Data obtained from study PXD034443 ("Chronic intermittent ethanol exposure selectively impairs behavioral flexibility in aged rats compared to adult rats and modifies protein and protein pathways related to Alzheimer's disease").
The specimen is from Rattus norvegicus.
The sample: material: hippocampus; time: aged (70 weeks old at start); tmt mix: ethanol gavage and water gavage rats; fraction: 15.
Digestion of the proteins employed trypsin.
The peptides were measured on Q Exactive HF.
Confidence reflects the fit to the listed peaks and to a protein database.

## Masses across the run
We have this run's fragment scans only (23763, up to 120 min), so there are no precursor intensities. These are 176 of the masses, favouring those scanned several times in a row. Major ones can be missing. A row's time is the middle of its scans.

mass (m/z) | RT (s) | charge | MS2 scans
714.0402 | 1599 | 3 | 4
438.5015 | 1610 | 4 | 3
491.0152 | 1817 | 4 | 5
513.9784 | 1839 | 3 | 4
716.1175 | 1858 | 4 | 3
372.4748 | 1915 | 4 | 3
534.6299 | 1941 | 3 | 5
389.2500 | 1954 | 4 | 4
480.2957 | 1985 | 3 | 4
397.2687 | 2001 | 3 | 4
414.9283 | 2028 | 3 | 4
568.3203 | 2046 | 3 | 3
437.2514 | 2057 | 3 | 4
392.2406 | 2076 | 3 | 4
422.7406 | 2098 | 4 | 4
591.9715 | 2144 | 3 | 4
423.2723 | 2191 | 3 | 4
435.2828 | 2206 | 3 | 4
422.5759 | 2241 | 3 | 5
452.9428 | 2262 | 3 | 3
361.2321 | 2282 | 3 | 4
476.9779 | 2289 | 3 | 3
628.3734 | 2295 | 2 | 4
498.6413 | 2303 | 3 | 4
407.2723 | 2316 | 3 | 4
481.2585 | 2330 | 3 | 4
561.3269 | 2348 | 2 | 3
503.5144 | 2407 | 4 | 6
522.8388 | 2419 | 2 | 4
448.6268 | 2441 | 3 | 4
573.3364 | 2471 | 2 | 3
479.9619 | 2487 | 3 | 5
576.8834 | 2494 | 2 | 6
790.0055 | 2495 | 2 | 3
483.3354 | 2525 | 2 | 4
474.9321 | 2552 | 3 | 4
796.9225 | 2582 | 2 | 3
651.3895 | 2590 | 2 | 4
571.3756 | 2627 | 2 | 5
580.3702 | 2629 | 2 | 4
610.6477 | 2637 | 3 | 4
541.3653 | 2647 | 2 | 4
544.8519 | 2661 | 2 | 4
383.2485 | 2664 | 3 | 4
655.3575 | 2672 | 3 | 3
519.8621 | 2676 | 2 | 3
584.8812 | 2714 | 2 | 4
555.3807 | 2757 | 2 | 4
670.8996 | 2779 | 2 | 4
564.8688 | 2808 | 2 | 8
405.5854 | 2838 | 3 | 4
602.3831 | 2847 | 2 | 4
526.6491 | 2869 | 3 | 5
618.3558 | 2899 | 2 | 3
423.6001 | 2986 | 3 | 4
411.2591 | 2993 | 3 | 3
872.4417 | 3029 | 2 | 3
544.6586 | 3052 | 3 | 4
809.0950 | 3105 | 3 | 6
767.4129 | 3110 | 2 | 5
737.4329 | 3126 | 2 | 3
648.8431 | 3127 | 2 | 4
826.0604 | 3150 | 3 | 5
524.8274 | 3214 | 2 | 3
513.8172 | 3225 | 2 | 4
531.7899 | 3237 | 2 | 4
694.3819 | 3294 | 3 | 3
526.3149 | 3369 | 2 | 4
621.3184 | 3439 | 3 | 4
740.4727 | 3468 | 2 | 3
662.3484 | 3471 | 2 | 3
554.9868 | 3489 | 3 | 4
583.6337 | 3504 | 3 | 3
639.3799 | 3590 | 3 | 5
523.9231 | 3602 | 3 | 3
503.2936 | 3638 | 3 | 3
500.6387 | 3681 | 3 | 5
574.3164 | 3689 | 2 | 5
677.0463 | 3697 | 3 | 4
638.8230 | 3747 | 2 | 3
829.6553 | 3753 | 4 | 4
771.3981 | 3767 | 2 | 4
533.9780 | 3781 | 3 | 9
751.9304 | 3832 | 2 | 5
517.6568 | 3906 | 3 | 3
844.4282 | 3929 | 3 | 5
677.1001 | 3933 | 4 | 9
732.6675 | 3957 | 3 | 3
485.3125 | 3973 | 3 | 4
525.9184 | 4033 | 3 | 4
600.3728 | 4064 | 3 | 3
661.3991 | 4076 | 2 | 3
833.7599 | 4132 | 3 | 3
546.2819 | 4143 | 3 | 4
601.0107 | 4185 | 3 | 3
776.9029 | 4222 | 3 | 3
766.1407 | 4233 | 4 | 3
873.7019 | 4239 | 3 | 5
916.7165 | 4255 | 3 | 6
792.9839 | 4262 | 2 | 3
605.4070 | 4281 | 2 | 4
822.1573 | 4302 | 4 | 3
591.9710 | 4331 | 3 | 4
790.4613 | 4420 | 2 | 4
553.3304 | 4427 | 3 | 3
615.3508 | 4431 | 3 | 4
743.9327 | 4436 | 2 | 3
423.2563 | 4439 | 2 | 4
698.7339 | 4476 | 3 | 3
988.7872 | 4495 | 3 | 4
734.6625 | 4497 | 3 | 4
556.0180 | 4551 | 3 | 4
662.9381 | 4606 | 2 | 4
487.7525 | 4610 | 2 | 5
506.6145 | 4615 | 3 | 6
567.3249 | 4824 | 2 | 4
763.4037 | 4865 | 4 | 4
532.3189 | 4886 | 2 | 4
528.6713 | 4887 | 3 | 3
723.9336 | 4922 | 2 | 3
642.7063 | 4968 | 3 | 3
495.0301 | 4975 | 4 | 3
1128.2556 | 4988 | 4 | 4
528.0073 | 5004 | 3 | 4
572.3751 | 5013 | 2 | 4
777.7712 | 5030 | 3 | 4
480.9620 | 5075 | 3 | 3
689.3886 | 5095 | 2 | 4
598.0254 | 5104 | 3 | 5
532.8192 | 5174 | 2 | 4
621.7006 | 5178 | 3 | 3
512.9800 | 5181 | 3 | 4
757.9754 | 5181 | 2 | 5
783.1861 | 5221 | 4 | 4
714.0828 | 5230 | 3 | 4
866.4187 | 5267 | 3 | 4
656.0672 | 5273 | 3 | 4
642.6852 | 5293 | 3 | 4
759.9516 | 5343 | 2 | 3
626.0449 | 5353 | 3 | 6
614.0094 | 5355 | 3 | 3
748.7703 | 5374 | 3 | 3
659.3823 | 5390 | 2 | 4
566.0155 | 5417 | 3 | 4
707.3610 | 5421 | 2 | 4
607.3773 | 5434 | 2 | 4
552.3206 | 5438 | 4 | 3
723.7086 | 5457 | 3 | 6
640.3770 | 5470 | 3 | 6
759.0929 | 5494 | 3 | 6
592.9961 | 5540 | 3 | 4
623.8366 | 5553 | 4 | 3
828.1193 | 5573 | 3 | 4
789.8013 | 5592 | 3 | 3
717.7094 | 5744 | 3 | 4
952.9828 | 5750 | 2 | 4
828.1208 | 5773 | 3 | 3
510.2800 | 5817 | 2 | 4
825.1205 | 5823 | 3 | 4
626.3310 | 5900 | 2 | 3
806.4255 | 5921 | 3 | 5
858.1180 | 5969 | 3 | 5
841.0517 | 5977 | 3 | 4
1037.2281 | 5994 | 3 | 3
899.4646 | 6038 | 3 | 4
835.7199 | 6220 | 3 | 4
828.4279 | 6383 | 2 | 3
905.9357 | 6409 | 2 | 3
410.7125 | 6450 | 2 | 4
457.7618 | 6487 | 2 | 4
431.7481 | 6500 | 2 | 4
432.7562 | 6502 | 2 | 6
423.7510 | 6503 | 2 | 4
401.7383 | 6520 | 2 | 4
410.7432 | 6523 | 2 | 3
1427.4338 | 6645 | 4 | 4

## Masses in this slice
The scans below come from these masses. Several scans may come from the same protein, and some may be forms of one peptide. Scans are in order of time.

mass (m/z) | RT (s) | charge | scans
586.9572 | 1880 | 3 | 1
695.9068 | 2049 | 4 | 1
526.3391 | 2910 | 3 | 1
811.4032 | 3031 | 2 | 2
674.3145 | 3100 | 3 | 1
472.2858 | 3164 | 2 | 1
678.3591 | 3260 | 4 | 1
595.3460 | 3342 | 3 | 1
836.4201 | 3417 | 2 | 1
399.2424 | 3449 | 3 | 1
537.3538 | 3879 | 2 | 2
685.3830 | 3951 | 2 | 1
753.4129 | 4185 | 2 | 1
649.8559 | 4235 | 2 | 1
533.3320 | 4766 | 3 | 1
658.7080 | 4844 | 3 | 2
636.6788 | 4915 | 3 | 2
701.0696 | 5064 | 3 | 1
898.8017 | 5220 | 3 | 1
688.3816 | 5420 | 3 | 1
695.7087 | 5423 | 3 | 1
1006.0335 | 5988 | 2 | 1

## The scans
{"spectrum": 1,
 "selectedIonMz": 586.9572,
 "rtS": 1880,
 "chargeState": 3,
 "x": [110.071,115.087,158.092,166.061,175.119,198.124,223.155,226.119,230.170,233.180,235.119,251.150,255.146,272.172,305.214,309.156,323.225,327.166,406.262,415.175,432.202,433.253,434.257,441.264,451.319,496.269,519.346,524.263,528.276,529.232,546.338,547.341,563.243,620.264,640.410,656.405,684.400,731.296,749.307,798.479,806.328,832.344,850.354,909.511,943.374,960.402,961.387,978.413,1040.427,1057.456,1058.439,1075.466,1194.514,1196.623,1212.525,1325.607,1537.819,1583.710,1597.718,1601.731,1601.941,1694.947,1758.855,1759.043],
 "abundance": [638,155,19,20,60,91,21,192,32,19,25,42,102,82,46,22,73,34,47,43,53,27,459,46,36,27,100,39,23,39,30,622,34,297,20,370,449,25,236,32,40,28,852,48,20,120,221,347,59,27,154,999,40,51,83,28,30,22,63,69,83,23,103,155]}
Possible identities:
#1 (tmtpro)-ELHPQTEGMC(cam)PR (99%)
Source protein: FERM and PDZ domain-containing protein 4 (Frmpd4, A0A8I6ALA6)
Identified fragments: 110.071 imm. H, 158.092 y1-NH3, 175.119 y1, 198.124 int PQ-CO, 223.155 int LH-CO, 226.119 int PQ, 235.119 int HP, 251.150 int LH, 255.146 y2-NH3, 272.172 y2, 305.214 cleaved tag, 309.156 int PQT-H2O, 327.166 int PQT, 406.262 a1, 415.175 y3-NH3, 432.202 y3, 434.257 b1, 519.346 a2, 529.232 y9-H2O(2+), 547.341 b2, 563.243 y4, 620.264 y5, 656.405 a3, 684.400 b3, 731.296 y6-H2O, 749.307 y6, 832.344 y7-H2O, 850.354 y7, 909.511 b5, 960.402 y8-H2O, 961.387 y8-NH3, 978.413 y8, 1057.456 y9-H2O, 1058.439 y9-NH3, 1075.466 y9, 1194.514 y10-H2O, 1196.623 b8, 1212.525 y10, 1325.607 y11, 1758.855 precursor

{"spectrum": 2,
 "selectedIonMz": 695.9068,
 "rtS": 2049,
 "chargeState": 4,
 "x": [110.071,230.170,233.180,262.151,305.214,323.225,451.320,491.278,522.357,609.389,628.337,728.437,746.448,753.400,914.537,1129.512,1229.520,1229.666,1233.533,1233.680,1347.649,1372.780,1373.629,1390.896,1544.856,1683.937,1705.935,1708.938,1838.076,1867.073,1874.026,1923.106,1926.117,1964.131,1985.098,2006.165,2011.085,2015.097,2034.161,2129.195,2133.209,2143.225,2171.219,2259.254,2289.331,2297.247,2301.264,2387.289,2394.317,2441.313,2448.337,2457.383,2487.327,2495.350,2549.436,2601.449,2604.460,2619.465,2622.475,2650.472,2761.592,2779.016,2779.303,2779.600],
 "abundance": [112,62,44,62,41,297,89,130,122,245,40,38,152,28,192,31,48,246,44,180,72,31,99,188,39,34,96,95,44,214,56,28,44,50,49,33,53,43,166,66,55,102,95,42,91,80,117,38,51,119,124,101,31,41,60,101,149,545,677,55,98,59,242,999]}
Possible identities: unassigned

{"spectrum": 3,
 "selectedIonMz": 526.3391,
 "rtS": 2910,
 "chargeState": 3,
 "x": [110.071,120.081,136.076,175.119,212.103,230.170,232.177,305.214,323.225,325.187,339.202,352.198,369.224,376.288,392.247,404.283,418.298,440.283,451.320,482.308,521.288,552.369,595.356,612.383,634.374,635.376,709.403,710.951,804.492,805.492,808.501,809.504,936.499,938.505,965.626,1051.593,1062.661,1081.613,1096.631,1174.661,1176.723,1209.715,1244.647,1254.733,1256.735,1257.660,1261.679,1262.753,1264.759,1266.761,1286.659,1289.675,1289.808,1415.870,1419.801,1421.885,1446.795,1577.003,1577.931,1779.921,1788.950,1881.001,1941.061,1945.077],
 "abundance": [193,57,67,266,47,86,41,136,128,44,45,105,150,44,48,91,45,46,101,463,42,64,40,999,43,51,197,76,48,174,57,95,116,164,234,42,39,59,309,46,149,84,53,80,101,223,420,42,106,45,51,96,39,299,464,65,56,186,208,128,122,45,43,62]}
Possible identities:
#1 (tmtpro)-LK(tmtpro)DPNIIR (98%)
Source protein: Epithelial discoidin domain-containing receptor 1 (Ddr1, A6KT95)
Identified fragments: 175.119 y1, 305.214 cleaved tag, 325.187 int PNI, 418.298 b1, 595.356 y5-NH3, 612.383 y5, 709.403 y6-H2O, 965.626 b3, 1176.723 b5, 1289.808 b6, 1577.003 precursor

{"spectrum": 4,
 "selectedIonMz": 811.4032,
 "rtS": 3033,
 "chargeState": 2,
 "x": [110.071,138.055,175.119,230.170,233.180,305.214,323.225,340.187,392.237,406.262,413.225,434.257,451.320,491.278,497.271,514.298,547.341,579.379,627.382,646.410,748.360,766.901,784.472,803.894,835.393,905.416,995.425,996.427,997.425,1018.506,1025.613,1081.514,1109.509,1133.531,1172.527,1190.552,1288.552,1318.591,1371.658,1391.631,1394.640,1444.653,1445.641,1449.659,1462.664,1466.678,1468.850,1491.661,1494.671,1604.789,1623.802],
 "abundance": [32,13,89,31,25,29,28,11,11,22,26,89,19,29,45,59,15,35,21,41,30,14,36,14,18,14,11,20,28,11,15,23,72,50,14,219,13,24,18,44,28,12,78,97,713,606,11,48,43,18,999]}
Possible identities:
#1 (tmtpro)-EGPC(cam)SC(cam)LPLER (90%)
Source protein: non-specific serine/threonine protein kinase (Lmtk3, F1LSB5)
Identified fragments: 175.119 y1, 305.214 cleaved tag, 406.262 a1, 434.257 b1, 491.278 b2, 497.271 y4-NH3, 514.298 y4, 627.382 y5, 748.360 b4, 835.393 b5, 995.425 b6

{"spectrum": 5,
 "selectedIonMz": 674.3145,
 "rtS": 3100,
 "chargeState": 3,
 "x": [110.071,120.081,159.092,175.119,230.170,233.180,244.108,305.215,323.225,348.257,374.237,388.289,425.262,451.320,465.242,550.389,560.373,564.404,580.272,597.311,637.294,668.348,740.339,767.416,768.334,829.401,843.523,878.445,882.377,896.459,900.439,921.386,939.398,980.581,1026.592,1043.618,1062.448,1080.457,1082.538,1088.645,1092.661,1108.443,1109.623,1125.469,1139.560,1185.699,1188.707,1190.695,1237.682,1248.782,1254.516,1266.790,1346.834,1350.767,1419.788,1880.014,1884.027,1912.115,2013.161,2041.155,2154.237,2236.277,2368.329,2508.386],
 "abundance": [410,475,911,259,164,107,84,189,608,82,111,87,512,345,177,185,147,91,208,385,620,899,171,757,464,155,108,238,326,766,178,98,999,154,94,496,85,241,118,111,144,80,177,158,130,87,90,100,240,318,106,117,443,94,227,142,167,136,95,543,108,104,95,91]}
Possible identities:
#1 (tmtpro)-C(cam)DGMNGWEVAGDHIR (99%)
Source protein: Similar to RIKEN cDNA 9330182L06 (Predicted), isoform CRA_a (Elapor2, A6K224)
Identified fragments: 110.071 imm. H, 159.092 imm. W, 175.119 y1, 244.108 int GW, 305.215 cleaved tag, 425.262 y3, 465.242 b1, 580.272 b2, 597.311 y5, 637.294 b3, 668.348 y6, 740.339 a4, 767.416 y7, 768.334 b4, 878.445 y8-H2O, 882.377 b5, 896.459 y8, 921.386 b6-H2O, 939.398 b6, 1082.538 y9, 1108.443 b7-NH3, 1125.469 b7, 1139.560 y10, 1254.516 b8

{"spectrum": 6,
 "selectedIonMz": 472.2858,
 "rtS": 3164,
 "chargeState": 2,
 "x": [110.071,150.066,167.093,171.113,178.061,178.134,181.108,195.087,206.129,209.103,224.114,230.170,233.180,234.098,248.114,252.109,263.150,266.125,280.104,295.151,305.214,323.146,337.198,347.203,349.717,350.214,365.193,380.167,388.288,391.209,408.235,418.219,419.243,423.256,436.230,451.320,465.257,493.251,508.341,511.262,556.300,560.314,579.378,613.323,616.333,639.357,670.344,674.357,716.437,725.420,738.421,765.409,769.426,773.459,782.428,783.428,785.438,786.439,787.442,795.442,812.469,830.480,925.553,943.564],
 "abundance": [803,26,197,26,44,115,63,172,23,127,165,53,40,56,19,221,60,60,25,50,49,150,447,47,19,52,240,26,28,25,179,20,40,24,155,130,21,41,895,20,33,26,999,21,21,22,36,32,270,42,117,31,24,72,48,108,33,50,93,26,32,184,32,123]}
Possible identities:
#1 HAGGLGK(tmtpro) (95%)
Source protein: Epithelial discoidin domain-containing receptor 1 (Ddr1, A6KT95)
Identified fragments: 110.071 imm. H, 181.108 a2, 209.103 b2, 248.114 b3-H2O, 266.125 b3, 295.151 a4, 305.214 cleaved tag, 323.146 b4, 408.235 a5, 418.219 b5-H2O, 436.230 b5, 451.320 y1, 465.257 a6, 493.251 b6, 508.341 y2, 943.564 precursor

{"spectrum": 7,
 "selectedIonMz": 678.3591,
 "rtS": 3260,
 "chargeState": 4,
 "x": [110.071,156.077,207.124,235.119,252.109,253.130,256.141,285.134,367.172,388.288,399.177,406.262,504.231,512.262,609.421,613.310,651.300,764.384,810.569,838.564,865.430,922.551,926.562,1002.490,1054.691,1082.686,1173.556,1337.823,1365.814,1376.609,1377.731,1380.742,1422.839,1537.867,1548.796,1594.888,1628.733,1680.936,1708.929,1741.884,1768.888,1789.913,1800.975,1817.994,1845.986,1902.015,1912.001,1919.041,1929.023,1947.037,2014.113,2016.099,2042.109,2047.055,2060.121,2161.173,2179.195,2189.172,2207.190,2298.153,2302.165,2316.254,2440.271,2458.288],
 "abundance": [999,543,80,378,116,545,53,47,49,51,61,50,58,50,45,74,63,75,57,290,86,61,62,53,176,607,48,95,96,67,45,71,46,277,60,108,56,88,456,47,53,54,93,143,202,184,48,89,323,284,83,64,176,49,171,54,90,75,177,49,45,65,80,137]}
Possible identities:
#1 (tmtpro)-TK(tmtpro)PFPWGDGNHTLFHNPH (99%)
Source protein: Cytochrome c oxidase subunit 6A1, mitochondrial (Cox6a1, P10818)
Identified fragments: 110.071 imm. H, 156.077 y1, 235.119 y2-H2O, 252.109 int NH, 253.130 y2, 285.134 int FH, 367.172 y3, 399.177 int FHN, 406.262 b1, 504.231 y4, 512.262 int LFHN, 651.300 y5, 764.384 y6, 810.569 a2, 838.564 b2, 865.430 y7, 1002.490 y8, 1054.691 a4, 1082.686 b4, 1173.556 y10, 1337.823 a6, 1365.814 b6, 1422.839 b7, 1537.867 b8, 1594.888 b9, 1628.733 y14, 1680.936 a10, 1708.929 b10, 1817.994 a11, 1845.986 b11, 1919.041 a12, 1929.023 b12-H2O, 1947.037 b12, 2042.109 b13-H2O, 2060.121 b13, 2179.195 a14, 2189.172 b14-H2O, 2207.190 b14, 2440.271 b16-H2O, 2458.288 b16

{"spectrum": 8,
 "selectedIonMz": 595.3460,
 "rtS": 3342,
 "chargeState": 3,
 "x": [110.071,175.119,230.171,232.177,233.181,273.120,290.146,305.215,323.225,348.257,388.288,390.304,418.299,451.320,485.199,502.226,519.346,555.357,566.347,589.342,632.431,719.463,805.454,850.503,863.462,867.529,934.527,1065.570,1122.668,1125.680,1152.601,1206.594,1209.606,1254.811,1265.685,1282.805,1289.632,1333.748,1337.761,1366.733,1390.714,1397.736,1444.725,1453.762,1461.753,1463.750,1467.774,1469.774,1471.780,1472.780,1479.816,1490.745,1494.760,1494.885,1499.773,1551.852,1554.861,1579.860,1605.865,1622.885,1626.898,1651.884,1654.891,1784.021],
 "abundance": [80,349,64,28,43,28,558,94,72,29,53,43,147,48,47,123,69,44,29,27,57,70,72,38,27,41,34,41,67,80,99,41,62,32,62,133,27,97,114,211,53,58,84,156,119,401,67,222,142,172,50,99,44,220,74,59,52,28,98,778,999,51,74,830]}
Possible identities:
#1 (tmtpro)-LTLSMK(tmtpro)PDDR (99%)
Source protein: Presequence protease, mitochondrial (Pitrm1, A0A0G2K6D5)
Identified fragments: 175.119 y1, 273.120 y2-NH3, 290.146 y2, 305.215 cleaved tag, 390.304 a1, 418.299 b1, 485.199 y4-NH3, 502.226 y4, 519.346 b2, 589.342 precursor-H2O(3+), 632.431 b3, 719.463 b4, 805.454 b9(2+), 850.503 b5, 934.527 y5, 1065.570 y6, 1152.601 y7, 1254.811 a6, 1265.685 y8, 1282.805 b6, 1366.733 y9, 1494.885 b8, 1784.021 precursor

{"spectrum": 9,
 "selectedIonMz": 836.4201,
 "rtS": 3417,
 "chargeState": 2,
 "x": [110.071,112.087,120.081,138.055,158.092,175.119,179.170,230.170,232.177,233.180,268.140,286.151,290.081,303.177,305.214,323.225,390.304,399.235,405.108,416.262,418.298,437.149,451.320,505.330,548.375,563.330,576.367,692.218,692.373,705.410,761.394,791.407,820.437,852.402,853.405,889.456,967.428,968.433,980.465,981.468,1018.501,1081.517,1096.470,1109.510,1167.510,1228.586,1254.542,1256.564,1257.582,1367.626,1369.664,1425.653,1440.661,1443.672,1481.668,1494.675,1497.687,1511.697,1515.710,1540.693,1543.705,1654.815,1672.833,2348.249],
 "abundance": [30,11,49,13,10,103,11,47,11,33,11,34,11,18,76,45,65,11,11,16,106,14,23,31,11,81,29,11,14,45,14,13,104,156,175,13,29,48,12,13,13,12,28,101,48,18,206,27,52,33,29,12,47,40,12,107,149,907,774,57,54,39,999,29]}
Possible identities:
#1 (tmtpro)-ISAEDC(cam)EFIQR (99%)
Source protein: V-type proton ATPase subunit H (Atp6v1h, A0A0G2K9J2)
Identified fragments: 112.087 imm. R-NH3, 120.081 imm. F, 158.092 y1-NH3, 175.119 y1, 286.151 y2-NH3, 303.177 y2, 305.214 cleaved tag, 390.304 a1, 399.235 y3-NH3, 405.108 int EDC(cam), 416.262 y3, 418.298 b1, 437.149 int C(cam)EF, 505.330 b2, 548.375 a3, 563.330 y4, 576.367 b3, 692.373 y5, 705.410 b4, 820.437 b5, 852.402 y6, 967.428 y7, 980.465 b6, 981.468 b6+i, 1081.517 a7, 1096.470 y8, 1109.510 b7, 1167.510 y9, 1254.542 y10, 1369.664 b9

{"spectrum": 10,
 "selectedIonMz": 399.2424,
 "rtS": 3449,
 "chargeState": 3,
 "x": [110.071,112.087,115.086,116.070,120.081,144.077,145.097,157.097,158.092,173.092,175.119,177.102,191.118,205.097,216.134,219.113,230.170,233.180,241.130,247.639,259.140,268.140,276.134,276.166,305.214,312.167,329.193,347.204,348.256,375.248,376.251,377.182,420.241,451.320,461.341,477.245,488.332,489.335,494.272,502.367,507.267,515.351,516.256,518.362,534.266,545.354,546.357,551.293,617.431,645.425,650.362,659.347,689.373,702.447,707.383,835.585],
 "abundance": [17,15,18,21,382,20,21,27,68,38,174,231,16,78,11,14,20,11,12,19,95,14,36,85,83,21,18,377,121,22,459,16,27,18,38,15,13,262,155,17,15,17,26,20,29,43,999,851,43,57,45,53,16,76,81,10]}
Possible identities:
#1 (tmtpro)-ALGVGFATR (99%)
Source protein: Fatty acid-binding protein, brain (Fabp7, P55051)
Identified fragments: 112.087 imm. R-NH3, 120.081 imm. F, 145.097 int AT-CO, 157.097 int GV, 158.092 y1-NH3, 173.092 int AT, 175.119 y1, 177.102 int GF-CO, 191.118 int FA-CO, 205.097 int GF, 219.113 int FA, 247.639 y4(2+), 259.140 y2-NH3, 276.134 int GFA, 276.166 y2, 305.214 cleaved tag, 329.193 y3-H2O, 347.204 y3, 348.256 a1, 376.251 b1, 377.182 int GFAT, 461.341 a2, 477.245 y4-NH3, 489.335 b2, 494.272 y4, 518.362 a3, 534.266 y5-NH3, 546.357 b3, 551.293 y5, 617.431 a4, 645.425 b4, 650.362 y6, 689.373 y7-H2O, 702.447 b5, 707.383 y7

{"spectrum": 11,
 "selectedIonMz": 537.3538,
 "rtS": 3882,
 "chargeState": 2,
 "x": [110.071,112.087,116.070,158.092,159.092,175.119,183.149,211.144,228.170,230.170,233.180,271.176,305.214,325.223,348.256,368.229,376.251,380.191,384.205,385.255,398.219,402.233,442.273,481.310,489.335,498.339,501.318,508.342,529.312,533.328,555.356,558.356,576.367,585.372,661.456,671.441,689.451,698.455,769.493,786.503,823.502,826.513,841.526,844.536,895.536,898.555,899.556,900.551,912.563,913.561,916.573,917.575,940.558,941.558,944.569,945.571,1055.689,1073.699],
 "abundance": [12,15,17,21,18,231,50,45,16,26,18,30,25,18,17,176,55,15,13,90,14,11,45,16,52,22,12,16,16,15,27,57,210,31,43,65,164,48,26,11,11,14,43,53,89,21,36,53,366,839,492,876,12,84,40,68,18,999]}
Possible identities:
#1 (tmtpro)-ALSIPLR (99%)
Source protein: Endonuclease domain containing 1 (Endod1, D3ZIP8)
Identified fragments: 112.087 imm. R-NH3, 158.092 y1-NH3, 175.119 y1, 271.176 y2-NH3, 305.214 cleaved tag, 348.256 a1, 368.229 y3-NH3, 376.251 b1, 385.255 y3, 481.310 y4-NH3, 489.335 b2, 498.339 y4, 558.356 b3-H2O, 576.367 b3, 585.372 y5, 661.456 a4, 671.441 b4-H2O, 689.451 b4, 698.455 y6, 786.503 b5, 1073.699 precursor

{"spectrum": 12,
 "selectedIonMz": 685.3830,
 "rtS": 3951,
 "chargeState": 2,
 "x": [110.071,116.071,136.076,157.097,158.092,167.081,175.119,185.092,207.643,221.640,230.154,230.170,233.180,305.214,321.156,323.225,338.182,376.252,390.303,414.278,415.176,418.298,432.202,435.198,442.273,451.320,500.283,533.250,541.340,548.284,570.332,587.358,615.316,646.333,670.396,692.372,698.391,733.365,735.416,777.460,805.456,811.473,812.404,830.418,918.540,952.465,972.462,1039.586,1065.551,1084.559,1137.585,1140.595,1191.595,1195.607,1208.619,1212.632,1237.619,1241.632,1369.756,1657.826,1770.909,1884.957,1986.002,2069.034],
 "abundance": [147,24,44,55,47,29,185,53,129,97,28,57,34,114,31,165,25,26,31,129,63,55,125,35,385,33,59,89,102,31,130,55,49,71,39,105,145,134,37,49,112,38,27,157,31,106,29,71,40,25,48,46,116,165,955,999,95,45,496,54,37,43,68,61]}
Possible identities:
#1 (tmtpro)-LGC(cam)GILNYR (90%)
Source protein: Presequence protease, mitochondrial (Pitrm1, A0A0G2K6D5)
Identified fragments: 136.076 imm. Y, 158.092 y1-NH3, 175.119 y1, 305.214 cleaved tag, 321.156 y2-NH3, 338.182 y2, 390.303 a1, 418.298 b1, 435.198 y3-NH3, 548.284 y4-NH3, 692.372 b4, 735.416 y6, 777.460 a5, 805.456 b5, 918.540 b6, 952.465 y8, 1369.756 precursor

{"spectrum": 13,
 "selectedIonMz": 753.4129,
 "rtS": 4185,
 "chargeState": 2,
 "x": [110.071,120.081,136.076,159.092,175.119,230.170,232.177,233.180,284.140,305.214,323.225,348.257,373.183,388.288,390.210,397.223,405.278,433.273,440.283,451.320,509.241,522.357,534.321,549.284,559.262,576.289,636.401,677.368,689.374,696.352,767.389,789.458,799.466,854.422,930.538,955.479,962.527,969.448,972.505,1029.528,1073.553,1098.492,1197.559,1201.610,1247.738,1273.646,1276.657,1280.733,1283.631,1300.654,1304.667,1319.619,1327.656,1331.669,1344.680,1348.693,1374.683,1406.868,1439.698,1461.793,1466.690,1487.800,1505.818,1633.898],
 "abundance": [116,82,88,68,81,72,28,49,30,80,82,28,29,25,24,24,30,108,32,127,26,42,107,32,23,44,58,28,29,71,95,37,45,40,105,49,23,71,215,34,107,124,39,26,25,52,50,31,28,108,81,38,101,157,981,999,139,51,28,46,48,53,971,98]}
Possible identities:
#1 (tmtpro)-QTPWLWNTR (99%)
Source protein: Ceramide synthase 6 (Cers6, F1LTP8)
Identified fragments: 159.092 imm. W, 175.119 y1, 305.214 cleaved tag, 373.183 y3-NH3, 390.210 y3, 405.278 a1, 433.273 b1, 534.321 b2, 559.262 y4-NH3, 576.289 y4, 689.374 y5, 930.538 b5, 955.479 y7-NH3, 972.505 y7, 1073.553 y8, 1505.818 precursor

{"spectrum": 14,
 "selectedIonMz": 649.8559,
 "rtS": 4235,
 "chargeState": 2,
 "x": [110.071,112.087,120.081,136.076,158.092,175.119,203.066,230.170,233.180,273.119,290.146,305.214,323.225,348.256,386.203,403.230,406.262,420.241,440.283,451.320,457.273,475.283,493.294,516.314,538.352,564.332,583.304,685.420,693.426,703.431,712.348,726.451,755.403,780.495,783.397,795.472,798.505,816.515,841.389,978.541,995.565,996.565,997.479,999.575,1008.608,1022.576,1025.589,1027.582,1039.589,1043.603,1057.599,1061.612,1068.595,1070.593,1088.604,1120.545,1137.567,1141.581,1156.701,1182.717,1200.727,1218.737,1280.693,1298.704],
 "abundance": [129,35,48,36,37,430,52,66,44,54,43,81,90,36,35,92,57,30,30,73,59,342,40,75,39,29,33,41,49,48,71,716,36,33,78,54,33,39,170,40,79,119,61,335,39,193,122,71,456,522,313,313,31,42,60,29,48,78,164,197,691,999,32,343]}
Possible identities:
#1 (tmtpro)-TS(ph)PLLLDR (99%)
Source protein: Serine/arginine repetitive matrix 2 (Srrm2, A0A8I6A2Y2)
Identified fragments: 112.087 imm. R-NH3, 158.092 y1-NH3, 175.119 y1, 273.119 y2-NH3, 290.146 y2, 305.214 cleaved tag, 386.203 y3-NH3, 403.230 y3, 406.262 b1, 475.283 b2-H3PO4, 516.314 y4, 685.420 b4-H3PO4, 726.451 y6, 755.403 a4, 783.397 b4, 795.472 y7-H3PO4, 798.505 b5-H3PO4, 1298.704 precursor

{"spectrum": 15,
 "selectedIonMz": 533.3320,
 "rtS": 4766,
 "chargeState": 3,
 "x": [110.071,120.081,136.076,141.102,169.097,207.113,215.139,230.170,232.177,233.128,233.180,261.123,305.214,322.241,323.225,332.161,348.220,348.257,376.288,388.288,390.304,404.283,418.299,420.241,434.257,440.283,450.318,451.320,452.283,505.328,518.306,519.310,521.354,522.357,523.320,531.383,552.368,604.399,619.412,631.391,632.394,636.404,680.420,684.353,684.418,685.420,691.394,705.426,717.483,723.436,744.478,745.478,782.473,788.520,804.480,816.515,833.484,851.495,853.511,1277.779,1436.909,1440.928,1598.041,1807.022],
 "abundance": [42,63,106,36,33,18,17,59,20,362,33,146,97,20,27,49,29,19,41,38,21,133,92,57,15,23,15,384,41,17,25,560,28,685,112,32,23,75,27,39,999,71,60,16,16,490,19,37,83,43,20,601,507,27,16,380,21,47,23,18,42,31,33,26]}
Possible identities:
#1 (tmtpro)-VDLLAPYAK(tmtpro) (99%)
Source protein: ATP synthase F(1) complex catalytic subunit beta, mitochondrial (Atp5f1b, P10719)
Identified fragments: 136.076 imm. Y, 141.102 int AP-CO, 169.097 int AP, 233.128 int PY-CO, 261.123 int PY, 305.214 cleaved tag, 332.161 int APY, 376.288 a1, 404.283 b1, 451.320 y1, 505.328 y2-NH3, 519.310 b2, 522.357 y2, 604.399 a3, 632.394 b3, 685.420 y3, 717.483 a4, 745.478 b4, 782.473 y4, 788.520 a5, 816.515 b5, 853.511 y5

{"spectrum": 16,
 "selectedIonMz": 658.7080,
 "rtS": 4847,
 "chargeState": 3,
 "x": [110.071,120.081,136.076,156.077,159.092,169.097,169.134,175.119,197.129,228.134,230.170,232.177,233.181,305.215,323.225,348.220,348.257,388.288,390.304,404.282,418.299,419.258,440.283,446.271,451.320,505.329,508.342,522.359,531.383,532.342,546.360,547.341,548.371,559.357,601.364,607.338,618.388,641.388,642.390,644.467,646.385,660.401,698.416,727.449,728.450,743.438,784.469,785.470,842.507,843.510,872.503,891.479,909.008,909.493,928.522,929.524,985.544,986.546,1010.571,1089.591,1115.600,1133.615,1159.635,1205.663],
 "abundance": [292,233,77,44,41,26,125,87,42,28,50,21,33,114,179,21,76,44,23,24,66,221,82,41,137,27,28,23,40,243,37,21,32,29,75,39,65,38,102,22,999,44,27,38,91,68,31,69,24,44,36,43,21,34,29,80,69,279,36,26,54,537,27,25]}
Possible identities:
#1 (tmtpro)-NLNPVFGGSGPALTGLR (99%)
Source protein: Ubiquitin carboxyl-terminal hydrolase 8 (Usp8, D3ZN39)
Identified fragments: 120.081 imm. F, 175.119 y1, 305.215 cleaved tag, 419.258 b1, 446.271 y4, 532.342 b2, 559.357 y5, 607.338 y13-H2O(2+), 618.388 a3, 646.385 b3, 727.449 y7, 743.438 b4, 784.469 y8, 842.507 b5, 928.522 y10, 985.544 y11

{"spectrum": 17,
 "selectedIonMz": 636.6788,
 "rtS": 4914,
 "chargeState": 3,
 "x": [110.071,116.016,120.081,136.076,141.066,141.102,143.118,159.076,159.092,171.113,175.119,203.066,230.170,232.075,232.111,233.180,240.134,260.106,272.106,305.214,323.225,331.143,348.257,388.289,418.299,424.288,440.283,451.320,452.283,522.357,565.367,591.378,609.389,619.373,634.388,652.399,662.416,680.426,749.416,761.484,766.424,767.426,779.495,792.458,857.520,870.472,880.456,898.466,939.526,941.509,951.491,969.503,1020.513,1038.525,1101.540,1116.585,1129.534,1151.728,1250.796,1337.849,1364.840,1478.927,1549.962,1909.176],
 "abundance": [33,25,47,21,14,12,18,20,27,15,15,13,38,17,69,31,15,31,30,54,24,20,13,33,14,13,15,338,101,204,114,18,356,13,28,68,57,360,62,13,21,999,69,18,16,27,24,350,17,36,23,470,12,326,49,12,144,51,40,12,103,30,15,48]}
Possible identities:
#1 (tmtpro)-FLSDMAC(cam)VASAK(tmtpro) (99%)
Source protein: FERM and PDZ domain-containing protein 4 (Frmpd4, A0A8I6ALA6)
Identified fragments: 120.081 imm. F, 141.066 int AS-H2O, 143.118 int VA-CO, 159.076 int AS, 171.113 int VA, 203.066 int SD, 232.075 int AC(cam), 232.111 int C(cam)V-CO, 260.106 int C(cam)V, 305.214 cleaved tag, 331.143 int AC(cam)V, 424.288 a1, 451.320 y1, 452.283 b1, 522.357 y2, 565.367 b2, 591.378 y3-H2O, 609.389 y3, 634.388 b3-H2O, 652.399 b3, 662.416 y4-H2O, 680.426 y4, 749.416 b4-H2O, 761.484 y5-H2O, 767.426 b4, 779.495 y5, 870.472 a5, 880.456 b5-H2O, 898.466 b5, 939.526 y6, 941.509 a6, 951.491 b6-H2O, 969.503 b6, 1101.540 a7, 1129.534 b7

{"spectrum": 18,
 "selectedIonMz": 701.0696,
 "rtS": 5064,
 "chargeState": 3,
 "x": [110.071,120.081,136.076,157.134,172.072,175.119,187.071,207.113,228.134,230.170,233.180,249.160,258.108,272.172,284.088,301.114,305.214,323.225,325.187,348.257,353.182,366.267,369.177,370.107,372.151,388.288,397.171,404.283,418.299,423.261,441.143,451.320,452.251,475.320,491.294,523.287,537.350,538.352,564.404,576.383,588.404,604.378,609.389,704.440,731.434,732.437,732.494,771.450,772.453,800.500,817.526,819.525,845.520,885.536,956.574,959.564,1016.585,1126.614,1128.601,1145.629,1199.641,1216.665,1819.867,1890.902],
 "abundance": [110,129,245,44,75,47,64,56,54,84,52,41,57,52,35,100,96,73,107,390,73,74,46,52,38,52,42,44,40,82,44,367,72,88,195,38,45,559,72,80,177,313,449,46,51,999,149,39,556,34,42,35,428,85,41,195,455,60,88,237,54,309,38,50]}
Possible identities:
#1 (tmtpro)-WLQINGEAIYASK(tmtpro) (99%)
Source protein: Tissue alpha-L-fucosidase (Fuca1, P17164)
Identified fragments: 136.076 imm. Y, 172.072 int NG, 187.071 int GE, 228.134 int IN, 258.108 int GEA, 301.114 int NGE, 305.214 cleaved tag, 372.151 int NGEA, 451.320 y1, 491.294 b1, 538.352 y2, 576.383 a2, 604.378 b2, 609.389 y3, 704.440 a3, 732.437 b3, 772.453 y4, 817.526 a4, 845.520 b4, 885.536 y5, 956.574 y6, 959.564 b5, 1016.585 b6, 1128.601 b7-NH3, 1145.629 b7, 1199.641 b8-NH3, 1216.665 b8

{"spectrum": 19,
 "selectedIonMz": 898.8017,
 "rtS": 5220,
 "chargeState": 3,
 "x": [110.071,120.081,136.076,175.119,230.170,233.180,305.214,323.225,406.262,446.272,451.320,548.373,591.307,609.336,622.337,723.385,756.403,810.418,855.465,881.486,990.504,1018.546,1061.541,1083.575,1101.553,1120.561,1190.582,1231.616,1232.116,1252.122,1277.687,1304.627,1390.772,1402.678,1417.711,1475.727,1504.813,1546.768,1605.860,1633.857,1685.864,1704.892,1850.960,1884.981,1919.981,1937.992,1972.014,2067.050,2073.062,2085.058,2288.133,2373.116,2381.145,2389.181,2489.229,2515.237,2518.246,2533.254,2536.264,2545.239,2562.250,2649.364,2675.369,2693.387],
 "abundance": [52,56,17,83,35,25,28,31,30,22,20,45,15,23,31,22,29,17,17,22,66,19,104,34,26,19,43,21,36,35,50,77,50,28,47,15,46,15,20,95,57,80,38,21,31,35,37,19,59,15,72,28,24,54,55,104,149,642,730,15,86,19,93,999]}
Possible identities: none found

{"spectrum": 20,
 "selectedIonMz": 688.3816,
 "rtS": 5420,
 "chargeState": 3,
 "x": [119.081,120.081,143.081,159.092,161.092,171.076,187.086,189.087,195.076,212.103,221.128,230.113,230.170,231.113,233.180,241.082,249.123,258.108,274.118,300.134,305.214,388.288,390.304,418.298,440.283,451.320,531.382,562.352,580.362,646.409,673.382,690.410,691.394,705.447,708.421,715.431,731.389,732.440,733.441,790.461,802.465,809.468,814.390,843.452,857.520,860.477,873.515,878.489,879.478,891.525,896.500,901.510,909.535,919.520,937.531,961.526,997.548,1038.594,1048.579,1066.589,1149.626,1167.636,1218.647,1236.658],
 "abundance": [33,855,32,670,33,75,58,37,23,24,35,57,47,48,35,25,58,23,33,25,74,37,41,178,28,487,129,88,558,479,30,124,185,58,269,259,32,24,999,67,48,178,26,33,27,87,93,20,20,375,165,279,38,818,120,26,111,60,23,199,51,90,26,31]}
Possible identities:
#1 (tmtpro)-LLDSWFTSTQEK(tmtpro) (99%)
Source protein: Protein jagunal homolog 1 (Jagn1, Q4KM64)
Identified fragments: 120.081 imm. F, 159.092 imm. W, 161.092 int TS-CO, 171.076 int TS-H2O, 189.087 int TS, 212.103 int TQ-H2O, 221.128 int FT-CO, 230.113 int TQ, 231.113 int FT-H2O, 249.123 int FT, 258.108 int QE, 274.118 int SW, 305.214 cleaved tag, 390.304 a1, 418.298 b1, 451.320 y1, 531.382 b2, 562.352 y2-H2O, 580.362 y2, 646.409 b3, 690.410 y3-H2O, 691.394 y3-NH3, 705.447 a4, 708.421 y3, 715.431 b4-H2O, 733.441 b4, 809.468 y4, 878.489 y5-H2O, 879.478 y5-NH3, 891.525 a5, 896.500 y5, 901.510 b5-H2O, 919.520 b5, 997.548 y6, 1038.594 a6, 1048.579 b6-H2O, 1066.589 b6, 1149.626 b7-H2O, 1167.636 b7, 1236.658 b8-H2O

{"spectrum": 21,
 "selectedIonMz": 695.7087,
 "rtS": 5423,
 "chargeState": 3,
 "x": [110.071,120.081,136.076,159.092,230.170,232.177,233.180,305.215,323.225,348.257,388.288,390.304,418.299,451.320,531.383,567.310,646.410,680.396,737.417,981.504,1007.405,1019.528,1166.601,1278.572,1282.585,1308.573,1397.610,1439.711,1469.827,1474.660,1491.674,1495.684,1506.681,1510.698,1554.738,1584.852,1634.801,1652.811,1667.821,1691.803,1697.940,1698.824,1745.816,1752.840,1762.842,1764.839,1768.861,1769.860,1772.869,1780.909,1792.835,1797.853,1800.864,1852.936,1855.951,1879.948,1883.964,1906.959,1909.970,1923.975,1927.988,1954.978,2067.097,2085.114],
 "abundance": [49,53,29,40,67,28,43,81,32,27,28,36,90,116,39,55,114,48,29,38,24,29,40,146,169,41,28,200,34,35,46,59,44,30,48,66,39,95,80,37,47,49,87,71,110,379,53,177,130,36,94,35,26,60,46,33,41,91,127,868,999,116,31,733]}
Possible identities:
#1 (tmtpro)-LLDSWFTSTQEK(tmtpro) with a sodium ion in place of a proton (+21.982 Da); the site is not settled (40%)
Source protein: Protein jagunal homolog 1 (Jagn1, Q4KM64), if the peptide is right
Identified fragments: 120.081 imm. F, 159.092 imm. W, 305.215 cleaved tag, 390.304 a1, 418.299 b1, 451.320 y1, 531.383 b2, 646.410 b3, 1019.528 y6, 1166.601 y7, 1439.711 y9, 1554.738 y10, 1634.801 b11, 1667.821 y11, 2085.114 precursor

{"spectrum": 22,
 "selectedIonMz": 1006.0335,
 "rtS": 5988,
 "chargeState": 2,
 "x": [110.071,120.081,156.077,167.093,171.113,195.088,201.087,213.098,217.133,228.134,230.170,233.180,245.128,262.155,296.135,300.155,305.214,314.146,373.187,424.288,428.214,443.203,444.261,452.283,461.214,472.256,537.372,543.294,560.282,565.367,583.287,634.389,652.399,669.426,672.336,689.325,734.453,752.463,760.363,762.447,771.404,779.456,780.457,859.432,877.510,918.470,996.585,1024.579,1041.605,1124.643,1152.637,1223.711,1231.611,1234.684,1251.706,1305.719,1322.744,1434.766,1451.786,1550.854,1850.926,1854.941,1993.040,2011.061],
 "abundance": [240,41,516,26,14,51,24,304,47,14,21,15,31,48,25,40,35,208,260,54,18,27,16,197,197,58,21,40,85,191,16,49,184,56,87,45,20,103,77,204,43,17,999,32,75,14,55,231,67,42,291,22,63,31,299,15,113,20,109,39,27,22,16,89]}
Possible identities:
#1 (tmtpro)-FLSQPFQVAEVFTGH (99%)
Source protein: ATP synthase F(1) complex catalytic subunit beta, mitochondrial (Atp5f1b, P10719)
Identified fragments: 110.071 imm. H, 120.081 imm. F, 156.077 y1, 171.113 int VA, 195.088 y2-H2O, 201.087 int AE, 213.098 y2, 217.133 int PF-CO, 228.134 int QV, 245.128 int PF, 296.135 y3-H2O, 300.155 int VAE, 305.214 cleaved tag, 314.146 y3, 373.187 int QPF, 424.288 a1, 428.214 int QVAE, 443.203 y4-H2O, 452.283 b1, 461.214 y4, 472.256 int PFQV, 537.372 a2, 543.294 int PFQVA, 560.282 y5, 565.367 b2, 634.389 b3-H2O, 652.399 b3, 672.336 int PFQVAE, 689.325 y6, 752.463 a4, 760.363 y7, 762.447 b4-H2O, 780.457 b4, 859.432 y8, 877.510 b5, 996.585 a6, 1024.579 b6, 1124.643 a7, 1152.637 b7, 1223.711 a8, 1231.611 y11, 1234.684 b8-NH3, 1251.706 b8, 1305.719 b9-NH3, 1322.744 b9, 1434.766 b10-NH3, 1451.786 b10, 1550.854 b11, 2011.061 precursor

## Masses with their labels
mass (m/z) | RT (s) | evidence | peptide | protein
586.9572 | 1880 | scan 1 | (tmtpro)-ELHPQTEGMC(cam)PR | Frmpd4
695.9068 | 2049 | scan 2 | unassigned | -
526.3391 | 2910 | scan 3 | (tmtpro)-LK(tmtpro)DPNIIR | Ddr1
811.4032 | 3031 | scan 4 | (tmtpro)-EGPC(cam)SC(cam)LPLER | Lmtk3
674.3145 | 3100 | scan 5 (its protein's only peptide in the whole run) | (tmtpro)-C(cam)DGMNGWEVAGDHIR | Elapor2 (rests on one peptide)
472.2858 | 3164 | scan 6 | HAGGLGK(tmtpro) | Ddr1
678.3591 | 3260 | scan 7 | (tmtpro)-TK(tmtpro)PFPWGDGNHTLFHNPH | Cox6a1
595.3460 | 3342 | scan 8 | (tmtpro)-LTLSMK(tmtpro)PDDR | Pitrm1
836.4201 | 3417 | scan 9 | (tmtpro)-ISAEDC(cam)EFIQR | Atp6v1h
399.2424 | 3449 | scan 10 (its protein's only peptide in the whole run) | (tmtpro)-ALGVGFATR | Fabp7 (rests on one peptide)
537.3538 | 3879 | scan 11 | (tmtpro)-ALSIPLR | Endod1
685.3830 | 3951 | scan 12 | (tmtpro)-LGC(cam)GILNYR | Pitrm1
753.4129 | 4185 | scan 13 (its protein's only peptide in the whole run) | (tmtpro)-QTPWLWNTR | Cers6 (rests on one peptide)
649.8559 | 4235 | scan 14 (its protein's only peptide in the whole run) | (tmtpro)-TS(ph)PLLLDR | Srrm2 (rests on one peptide)
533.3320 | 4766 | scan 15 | (tmtpro)-VDLLAPYAK(tmtpro) | Atp5f1b
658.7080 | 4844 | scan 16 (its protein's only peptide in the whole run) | (tmtpro)-NLNPVFGGSGPALTGLR | Usp8 (rests on one peptide)
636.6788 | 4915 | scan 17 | (tmtpro)-FLSDMAC(cam)VASAK(tmtpro) | Frmpd4
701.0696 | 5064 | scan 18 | (tmtpro)-WLQINGEAIYASK(tmtpro) | Fuca1
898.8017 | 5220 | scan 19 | unassigned | -
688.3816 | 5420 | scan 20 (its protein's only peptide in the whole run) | (tmtpro)-LLDSWFTSTQEK(tmtpro) | Jagn1 (rests on one peptide)
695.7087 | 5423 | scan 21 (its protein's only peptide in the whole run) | (tmtpro)-LLDSWFTSTQEK(tmtpro) with a sodium ion in place of a proton (+21.982 Da); the site is not settled (only a guess) | Jagn1, if the peptide is right (rests on one peptide)
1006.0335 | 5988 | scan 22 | (tmtpro)-FLSQPFQVAEVFTGH | Atp5f1b

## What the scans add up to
- Scans 1 and 17: 2 peptides of FERM and PDZ domain-containing protein 4 (Frmpd4, A0A8I6ALA6). These scans cover residues 1148-1159 and 1275-1286 of its 1759 residues.
- Scans 3 and 6: 2 peptides of Epithelial discoidin domain-containing receptor 1 (Ddr1, A6KT95). These scans cover residues 107-113 and 676-683 of its 910 residues.
- Scans 8 and 12: 2 peptides of Presequence protease, mitochondrial (Pitrm1, A0A0G2K6D5). These scans cover residues 499-508 and 624-632 of its 1035 residues.
- Scans 15 and 22: 2 peptides of ATP synthase F(1) complex catalytic subunit beta, mitochondrial (Atp5f1b, P10719). These scans cover residues 190-198 and 463-477 of its 529 residues.